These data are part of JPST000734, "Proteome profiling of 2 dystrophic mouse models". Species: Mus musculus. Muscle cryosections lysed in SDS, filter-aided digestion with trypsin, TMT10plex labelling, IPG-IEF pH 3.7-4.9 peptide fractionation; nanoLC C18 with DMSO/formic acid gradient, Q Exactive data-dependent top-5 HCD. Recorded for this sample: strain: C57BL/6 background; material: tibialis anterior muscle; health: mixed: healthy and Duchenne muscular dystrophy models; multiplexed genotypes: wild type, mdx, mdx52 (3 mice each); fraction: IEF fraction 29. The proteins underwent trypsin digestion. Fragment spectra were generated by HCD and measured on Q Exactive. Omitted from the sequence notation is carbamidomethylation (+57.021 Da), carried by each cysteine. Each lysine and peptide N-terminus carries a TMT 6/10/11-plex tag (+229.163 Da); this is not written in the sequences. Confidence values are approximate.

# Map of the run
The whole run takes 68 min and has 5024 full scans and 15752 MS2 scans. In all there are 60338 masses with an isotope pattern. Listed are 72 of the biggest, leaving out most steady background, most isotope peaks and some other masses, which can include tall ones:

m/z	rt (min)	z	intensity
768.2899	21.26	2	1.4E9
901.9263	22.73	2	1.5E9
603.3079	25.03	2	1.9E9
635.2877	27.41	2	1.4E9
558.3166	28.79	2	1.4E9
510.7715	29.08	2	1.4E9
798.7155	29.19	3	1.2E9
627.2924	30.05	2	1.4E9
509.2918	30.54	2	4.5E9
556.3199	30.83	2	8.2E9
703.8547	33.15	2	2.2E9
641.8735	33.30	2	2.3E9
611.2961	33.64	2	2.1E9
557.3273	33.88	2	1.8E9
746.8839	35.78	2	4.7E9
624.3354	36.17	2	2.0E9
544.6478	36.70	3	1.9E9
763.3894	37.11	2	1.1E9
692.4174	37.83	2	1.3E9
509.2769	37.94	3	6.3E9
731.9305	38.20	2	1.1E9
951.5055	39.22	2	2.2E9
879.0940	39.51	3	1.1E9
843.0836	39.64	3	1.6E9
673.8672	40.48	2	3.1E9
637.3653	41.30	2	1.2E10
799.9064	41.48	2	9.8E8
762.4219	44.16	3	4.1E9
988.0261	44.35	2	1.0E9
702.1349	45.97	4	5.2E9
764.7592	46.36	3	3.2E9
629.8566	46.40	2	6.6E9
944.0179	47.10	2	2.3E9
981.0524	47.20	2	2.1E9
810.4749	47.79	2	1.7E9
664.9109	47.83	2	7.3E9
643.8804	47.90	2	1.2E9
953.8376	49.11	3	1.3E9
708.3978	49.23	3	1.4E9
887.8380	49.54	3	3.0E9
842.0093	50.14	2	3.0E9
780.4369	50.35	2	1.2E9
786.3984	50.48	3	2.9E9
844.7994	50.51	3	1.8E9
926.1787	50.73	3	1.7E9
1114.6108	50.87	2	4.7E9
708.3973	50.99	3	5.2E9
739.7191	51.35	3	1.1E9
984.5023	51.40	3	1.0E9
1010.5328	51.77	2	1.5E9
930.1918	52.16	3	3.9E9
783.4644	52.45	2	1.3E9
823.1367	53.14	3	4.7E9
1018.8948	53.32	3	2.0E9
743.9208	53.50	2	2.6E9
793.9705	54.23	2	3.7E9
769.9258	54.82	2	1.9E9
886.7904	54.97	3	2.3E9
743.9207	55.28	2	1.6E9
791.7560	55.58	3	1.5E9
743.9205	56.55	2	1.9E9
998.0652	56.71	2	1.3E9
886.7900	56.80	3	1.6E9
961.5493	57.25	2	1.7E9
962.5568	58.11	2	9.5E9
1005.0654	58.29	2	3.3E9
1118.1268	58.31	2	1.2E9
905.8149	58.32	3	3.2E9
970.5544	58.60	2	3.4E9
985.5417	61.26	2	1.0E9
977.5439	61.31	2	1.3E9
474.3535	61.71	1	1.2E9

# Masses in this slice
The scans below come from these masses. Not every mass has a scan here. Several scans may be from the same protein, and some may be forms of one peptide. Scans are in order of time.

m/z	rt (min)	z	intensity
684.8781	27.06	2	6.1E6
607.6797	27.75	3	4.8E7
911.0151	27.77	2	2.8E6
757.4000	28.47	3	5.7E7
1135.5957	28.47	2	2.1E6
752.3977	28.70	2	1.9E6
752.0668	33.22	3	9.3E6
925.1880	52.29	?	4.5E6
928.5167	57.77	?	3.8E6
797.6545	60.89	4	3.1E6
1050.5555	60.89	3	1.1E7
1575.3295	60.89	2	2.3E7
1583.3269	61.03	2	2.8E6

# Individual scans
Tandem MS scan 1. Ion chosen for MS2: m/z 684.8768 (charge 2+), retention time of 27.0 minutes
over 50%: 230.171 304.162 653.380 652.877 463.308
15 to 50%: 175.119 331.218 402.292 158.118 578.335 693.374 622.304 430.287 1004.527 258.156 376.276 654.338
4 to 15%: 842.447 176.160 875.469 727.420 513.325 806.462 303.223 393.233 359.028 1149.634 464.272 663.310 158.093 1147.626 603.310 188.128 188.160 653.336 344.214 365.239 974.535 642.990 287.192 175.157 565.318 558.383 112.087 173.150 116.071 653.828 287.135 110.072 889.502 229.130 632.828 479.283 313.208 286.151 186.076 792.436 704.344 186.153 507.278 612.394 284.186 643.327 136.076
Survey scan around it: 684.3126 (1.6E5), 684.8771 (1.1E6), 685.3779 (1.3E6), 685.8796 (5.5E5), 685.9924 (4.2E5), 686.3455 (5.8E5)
Peak assignments:
ion	m/z
y1+	376.276
y2+	463.308
y3+	578.335
y5+	792.436
b1+	331.218
b2+	430.287
y6-CH4SO+	875.469
y7-CH4SO+	974.535
b3-CH4SO+	513.325
b4-CH4SO+	612.394
b5-CH4SO+	727.420
b6-CH4SO+	842.447
a1+	303.223
a2+	402.292
prec-CH4SO++	652.877
whole tag	230.171
prec-CH4SO++ 13C	653.380
Suggested sequence: TVM[Oxidation]VDDSK - 99%
From: Talin-2 (Tln2, Q71LX4)

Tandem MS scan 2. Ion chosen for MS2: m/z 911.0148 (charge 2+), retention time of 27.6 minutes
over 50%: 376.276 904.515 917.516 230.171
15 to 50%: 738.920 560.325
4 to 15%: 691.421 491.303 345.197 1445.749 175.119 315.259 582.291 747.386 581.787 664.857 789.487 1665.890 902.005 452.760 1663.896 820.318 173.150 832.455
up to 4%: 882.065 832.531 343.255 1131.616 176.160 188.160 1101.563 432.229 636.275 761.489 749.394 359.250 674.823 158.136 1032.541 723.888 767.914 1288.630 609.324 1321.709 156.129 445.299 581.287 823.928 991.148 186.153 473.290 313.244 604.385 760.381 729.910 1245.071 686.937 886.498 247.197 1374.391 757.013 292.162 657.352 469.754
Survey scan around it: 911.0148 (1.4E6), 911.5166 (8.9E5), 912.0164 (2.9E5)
Peak assignments:
ion	m/z
y1+	376.276
y2+	491.303
y3+	604.385
y4+	691.421
y6+	917.516
y7+	1032.541
y9++	738.920
b1+	345.197
b2+	432.229
b3+	789.487
b4+	904.515
b7++	609.324
b9+	1445.749
y1-NH3+	359.250
y2-H2O+	473.290
y9-H2O++	729.910
b4-H2O+	886.498
b8-NH3++	657.352
a3+	761.489
prec-H2O++	902.005
internal-SK	445.299
internal-SKD	560.325
whole tag	230.171
Suggested sequence: DSKDPESLDK - 99%
From: Microtubule-associated protein (Map4, A0A0G2JFH2)

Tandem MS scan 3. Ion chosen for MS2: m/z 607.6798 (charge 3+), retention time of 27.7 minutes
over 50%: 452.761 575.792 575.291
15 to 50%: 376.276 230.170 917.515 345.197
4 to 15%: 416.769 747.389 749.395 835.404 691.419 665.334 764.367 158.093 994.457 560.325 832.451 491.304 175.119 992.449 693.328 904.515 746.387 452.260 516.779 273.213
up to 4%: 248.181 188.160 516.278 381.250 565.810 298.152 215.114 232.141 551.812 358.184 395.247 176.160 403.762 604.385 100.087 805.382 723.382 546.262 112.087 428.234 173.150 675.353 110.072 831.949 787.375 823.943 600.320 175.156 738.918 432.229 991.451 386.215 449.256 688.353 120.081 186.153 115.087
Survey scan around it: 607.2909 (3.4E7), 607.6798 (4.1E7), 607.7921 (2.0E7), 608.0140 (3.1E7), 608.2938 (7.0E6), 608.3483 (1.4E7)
Same neutral mass as scan 2, at another charge and at about the same time. Shared peaks include that scan's b2+, b4+, y1+, y2+, y3+, y4+, y6+ and y9++.
Peak assignments:
ion	m/z
y1+	376.276
y2+	491.304
y3+	604.385
y4+	691.419
y6+	917.515
y7++	516.779
y9++	738.918
b1+	345.197
b2+	432.229
b3++	395.247
b4+	904.515
b4++	452.761
b6++	565.810
b9++	723.382
b7-H2O++	600.320
internal-SKD	560.325
whole tag	230.170
Suggested sequence: DSKDPESLDK - 99%
From: Microtubule-associated protein (Map4, A0A0G2JFH2)

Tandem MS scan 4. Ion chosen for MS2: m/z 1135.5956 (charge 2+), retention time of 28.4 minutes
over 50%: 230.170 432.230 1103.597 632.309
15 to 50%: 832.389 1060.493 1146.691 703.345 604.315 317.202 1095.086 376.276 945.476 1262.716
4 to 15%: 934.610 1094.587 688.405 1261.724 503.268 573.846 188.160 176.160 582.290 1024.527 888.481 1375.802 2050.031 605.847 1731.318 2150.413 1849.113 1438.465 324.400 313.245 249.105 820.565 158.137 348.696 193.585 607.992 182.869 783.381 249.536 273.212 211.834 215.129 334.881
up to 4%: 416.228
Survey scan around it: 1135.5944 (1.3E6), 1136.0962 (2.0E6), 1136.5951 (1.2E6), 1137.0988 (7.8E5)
Peak assignments:
ion	m/z
y1+	376.276
y3+	820.565
y4+	934.610
b1+	317.202
b2+	432.230
b3+	503.268
b4+	632.309
b5+	703.345
b6+	832.389
b7+	945.476
b8+	1060.493
y6-CH4SO+	1146.691
y7-CH4SO+	1261.724
a4+	604.315
prec-CH4SO++	1103.597
whole tag	230.170
Suggested sequence: SDAEAEIDM[Oxidation]ENSKK - 99%
From: Talin-2 (Tln2, Q71LX4)

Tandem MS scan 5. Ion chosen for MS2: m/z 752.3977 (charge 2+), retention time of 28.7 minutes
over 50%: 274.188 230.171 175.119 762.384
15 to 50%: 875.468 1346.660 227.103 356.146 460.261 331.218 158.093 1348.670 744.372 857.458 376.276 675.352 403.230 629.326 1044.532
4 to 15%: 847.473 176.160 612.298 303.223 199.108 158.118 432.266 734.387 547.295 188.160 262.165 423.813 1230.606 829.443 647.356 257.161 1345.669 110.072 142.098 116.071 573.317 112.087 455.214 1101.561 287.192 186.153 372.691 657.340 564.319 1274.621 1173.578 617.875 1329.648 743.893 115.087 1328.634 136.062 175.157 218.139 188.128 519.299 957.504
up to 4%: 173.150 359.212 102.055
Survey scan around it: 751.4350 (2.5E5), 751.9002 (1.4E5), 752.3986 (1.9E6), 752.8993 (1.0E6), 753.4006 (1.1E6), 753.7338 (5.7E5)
Peak assignments:
ion	m/z
y1+	175.119
y2+	274.188
y3+	403.230
y5+	629.326
y7+	829.443
y8+	957.504
y9+	1044.532
y10+	1173.578
b1+	331.218
b2+	460.261
b3+	547.295
b4+	675.352
b5+	762.384
b6+	875.468
b8+	1101.561
b9+	1230.606
y1-NH3+	158.093
y2-NH3+	257.161
y5-NH3+	612.298
b4-H2O+	657.340
b5-H2O+	744.372
b6-H2O+	857.458
a1+	303.223
a2+	432.266
a3+	519.299
a4+	647.356
a5+	734.387
a6+	847.473
internal-PE-CO	199.108
internal-PE	227.103
internal-PEE	356.146
internal-PEEV	455.214
E immonium	102.055
R-NH3 immonium	112.087
whole tag	230.171
Suggested sequence: TESQSLPEEVR - 99%
From: Microtubule-associated protein (Map4, A0A0G2JFH2)

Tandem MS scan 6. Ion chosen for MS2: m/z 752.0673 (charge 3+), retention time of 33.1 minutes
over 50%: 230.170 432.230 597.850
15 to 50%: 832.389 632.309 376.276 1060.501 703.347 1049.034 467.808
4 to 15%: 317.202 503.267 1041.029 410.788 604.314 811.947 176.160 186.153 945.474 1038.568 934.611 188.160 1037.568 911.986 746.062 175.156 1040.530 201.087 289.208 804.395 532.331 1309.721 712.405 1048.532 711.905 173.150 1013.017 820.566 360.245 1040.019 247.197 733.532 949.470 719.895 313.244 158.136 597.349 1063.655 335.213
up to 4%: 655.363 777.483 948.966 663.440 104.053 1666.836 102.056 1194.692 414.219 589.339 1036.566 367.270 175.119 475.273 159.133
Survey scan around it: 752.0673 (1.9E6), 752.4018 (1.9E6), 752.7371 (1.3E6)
Relative to scan 4, this peptide measures about 16.00 Da lighter. The peaks in common include scan 4's b4+, b5+, b6+, b7+, b8+, y1+, y3+ and y4+.
Peak assignments:
ion	m/z
y1+	376.276
y2+	733.532
y2++	367.270
y3+	820.566
y3++	410.788
y4+	934.611
y4++	467.808
y5+	1063.655
y5++	532.331
y6+	1194.692
y6++	597.850
y7+	1309.721
y7++	655.363
y8++	711.905
y10++	811.947
y12++	911.986
b1+	317.202
b2+	432.230
b3+	503.267
b4+	632.309
b5+	703.347
b6+	832.389
b7+	945.474
b8+	1060.501
y6-NH3++	589.339
b2-H2O+	414.219
a1+	289.208
a3+	475.273
a4+	604.314
a6+	804.395
prec-H2O+++	746.062
internal-AE	201.087
E immonium	102.056
M immonium	104.053
whole tag	230.170
y8++ 13C	712.405
Suggested sequence: SDAEAEIDMENSKK - 99%
From: Talin-2 (Tln2, Q71LX4)

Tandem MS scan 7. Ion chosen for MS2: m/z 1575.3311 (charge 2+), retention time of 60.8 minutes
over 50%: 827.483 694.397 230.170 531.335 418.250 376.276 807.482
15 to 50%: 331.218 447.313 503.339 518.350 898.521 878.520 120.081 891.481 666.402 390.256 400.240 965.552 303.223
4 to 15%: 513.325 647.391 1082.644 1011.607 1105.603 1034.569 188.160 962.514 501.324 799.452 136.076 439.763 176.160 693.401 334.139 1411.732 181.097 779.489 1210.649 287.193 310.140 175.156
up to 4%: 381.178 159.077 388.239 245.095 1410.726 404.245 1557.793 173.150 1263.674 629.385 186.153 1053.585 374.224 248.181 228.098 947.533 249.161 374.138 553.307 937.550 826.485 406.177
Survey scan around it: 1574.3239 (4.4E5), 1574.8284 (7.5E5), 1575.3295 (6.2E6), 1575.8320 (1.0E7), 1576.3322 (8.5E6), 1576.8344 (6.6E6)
Peak assignments:
ion	m/z
y1+	376.276
y2+	447.313
y3+	518.350
y4+	647.391
y6+	891.481
y7+	962.514
b1+	331.218
b2+	418.250
b3+	531.335
b4+	694.397
b5+	807.482
b6+	878.520
b7+	965.552
b10+	1210.649
b12+	1410.726
b13+	1557.793
y3-NH3+	501.324
y4-H2O+	629.385
y6-CH4SO+	827.483
y7-CH4SO+	898.521
y8-CH4SO+	1011.607
y9-CH4SO+	1082.644
b2-H2O+	400.240
b3-H2O+	513.325
b7-H2O+	947.533
b8-H2O+	1034.569
b9-H2O+	1105.603
b11-H2O+	1263.674
a1+	303.223
a2+	390.256
a3+	503.339
a4+	666.402
a5+	779.489
a7+	937.550
internal-AS	159.077
internal-PM[Oxidation]	245.095
internal-FAD	334.139
internal-PM[Oxidation]E	374.138
F immonium	120.081
Y immonium	136.076
whole tag	230.170
Suggested sequence: TSLYLASSASAEFFADIALAPM[Oxidation]EAAK - 99%
From: Solute carrier family 25 member 3 (Slc25a3, Q8VEM8)

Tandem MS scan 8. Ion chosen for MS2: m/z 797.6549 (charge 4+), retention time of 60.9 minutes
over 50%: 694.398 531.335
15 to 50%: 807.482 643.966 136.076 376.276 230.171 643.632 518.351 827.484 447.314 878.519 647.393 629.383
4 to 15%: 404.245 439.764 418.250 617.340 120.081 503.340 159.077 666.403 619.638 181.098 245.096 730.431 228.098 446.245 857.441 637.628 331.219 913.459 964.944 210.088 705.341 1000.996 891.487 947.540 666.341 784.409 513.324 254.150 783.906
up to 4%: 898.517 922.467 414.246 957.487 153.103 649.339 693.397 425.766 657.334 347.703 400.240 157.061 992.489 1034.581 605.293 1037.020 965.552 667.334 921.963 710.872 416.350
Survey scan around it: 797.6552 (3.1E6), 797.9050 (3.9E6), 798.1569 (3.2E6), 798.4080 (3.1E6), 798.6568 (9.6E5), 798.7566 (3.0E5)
Peak assignments:
ion	m/z
y1+	376.276
y2+	447.314
y3+	518.351
y4+	647.393
y6+	891.487
y6++	446.245
b1+	331.219
b2+	418.250
b3+	531.335
b4+	694.398
b5+	807.482
b6+	878.519
b7+	965.552
y4-H2O+	629.383
y5-CH4SO+	730.431
y6-CH4SO+	827.484
y6-CH4SO++	414.246
y7-CH4SO+	898.517
b2-H2O+	400.240
b3-H2O+	513.324
b7-H2O+	947.540
b8-H2O+	1034.581
a3+	503.340
a4+	666.403
internal-AS	159.077
internal-PM[Oxidation]	245.096
F immonium	120.081
Y immonium	136.076
whole tag	230.171
Suggested sequence: TSLYLASSASAEFFADIALAPM[Oxidation]EAAK with a calcium ion in place of two protons (+37.947 Da); the site is not settled - 35% or TSLYLASSASAEFFADIALAP[Oxidation]MEAAK plus a calcium ion in place of two protons (+37.947 Da), site not determined - 5%
Positional isomers that this scan does not fully resolve.
From: Solute carrier family 25 member 3 (Slc25a3, Q8VEM8), if the peptide is right

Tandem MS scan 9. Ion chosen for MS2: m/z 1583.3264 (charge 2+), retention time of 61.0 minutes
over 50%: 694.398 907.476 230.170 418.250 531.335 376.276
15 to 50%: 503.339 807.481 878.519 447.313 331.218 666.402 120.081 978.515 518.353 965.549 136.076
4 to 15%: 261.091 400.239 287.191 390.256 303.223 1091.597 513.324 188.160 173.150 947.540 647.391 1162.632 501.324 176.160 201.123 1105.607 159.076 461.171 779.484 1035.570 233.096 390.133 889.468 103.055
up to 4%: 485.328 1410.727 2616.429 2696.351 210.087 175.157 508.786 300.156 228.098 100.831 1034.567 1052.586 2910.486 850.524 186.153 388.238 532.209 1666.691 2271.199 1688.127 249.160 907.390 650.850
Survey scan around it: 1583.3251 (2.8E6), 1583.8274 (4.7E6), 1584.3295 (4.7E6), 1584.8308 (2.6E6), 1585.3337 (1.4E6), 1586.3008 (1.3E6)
Compared with scan 7, the neutral mass is about 15.99 Da heavier. Shared peaks include scan 7's b5+, b6+, b7+, b12+, y1+, y2+, y3+ and y4+. Moved by the same mass: scan 7's y6+ to 907.476, y7+ to 978.515.
Peak assignments:
ion	m/z
y1+	376.276
y2+	447.313
y3+	518.353
y4+	647.391
y6+	907.476
y7+	978.515
y8+	1091.597
y9+	1162.632
b1+	331.218
b2+	418.250
b3+	531.335
b4+	694.398
b5+	807.481
b6+	878.519
b7+	965.549
b8+	1052.586
b12+	1410.727
y3-NH3+	501.324
y6-H2O+	889.468
b2-H2O+	400.239
b3-H2O+	513.324
b7-H2O+	947.540
b8-H2O+	1034.567
b9-H2O+	1105.607
a1+	303.223
a2+	390.256
a3+	503.339
a4+	666.402
a5+	779.484
a6+	850.524
internal-AS	159.076
internal-SL	201.123
internal-PM[Dioxidation]-CO	233.096
internal-PM[Dioxidation]	261.091
internal-ADI	300.156
internal-PM[Dioxidation]E	390.133
internal-APM[Dioxidation]E	461.171
internal-PM[Dioxidation]EAA	532.209
F immonium	120.081
Y immonium	136.076
whole tag	230.170
Suggested sequence: TSLYLASSASAEFFADIALAPM[Dioxidation]EAAK - 85%
From: Solute carrier family 25 member 3 (Slc25a3, Q8VEM8)

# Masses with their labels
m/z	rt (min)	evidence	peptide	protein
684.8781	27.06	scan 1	TVM[Oxidation]VDDSK	Tln2
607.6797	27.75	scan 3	DSKDPESLDK	Map4
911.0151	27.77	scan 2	DSKDPESLDK	Map4
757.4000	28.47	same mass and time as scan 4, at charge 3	SDAEAEIDM[Oxidation]ENSKK	Tln2
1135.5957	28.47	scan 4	SDAEAEIDM[Oxidation]ENSKK	Tln2
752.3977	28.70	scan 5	TESQSLPEEVR	Map4
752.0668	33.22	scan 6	SDAEAEIDMENSKK	Tln2
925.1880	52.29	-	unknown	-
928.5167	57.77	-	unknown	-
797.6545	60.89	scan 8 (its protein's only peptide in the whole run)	TSLYLASSASAEFFADIALAPM[Oxidation]EAAK and a calcium ion in place of two protons (+37.947 Da), position not fixed by the fragments (only a guess)	Slc25a3, if the peptide is right (rests on one peptide)
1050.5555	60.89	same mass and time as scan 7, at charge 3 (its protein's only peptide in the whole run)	TSLYLASSASAEFFADIALAPM[Oxidation]EAAK	Slc25a3 (rests on one peptide)
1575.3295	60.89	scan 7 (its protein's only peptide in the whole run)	TSLYLASSASAEFFADIALAPM[Oxidation]EAAK	Slc25a3 (rests on one peptide)
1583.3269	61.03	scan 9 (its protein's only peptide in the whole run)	TSLYLASSASAEFFADIALAPM[Dioxidation]EAAK	Slc25a3 (rests on one peptide)

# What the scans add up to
- Scans 1, 4 and 6: 2 peptides of Talin-2 (Tln2, Q71LX4). These scans cover residues 101-108 and 846-859 of its 2375 residues.
- Scans 2, 3 and 5: 2 peptides of Microtubule-associated protein (Map4, A0A0G2JFH2). These scans cover residues 898-908 and 960-969 of its 1441 residues.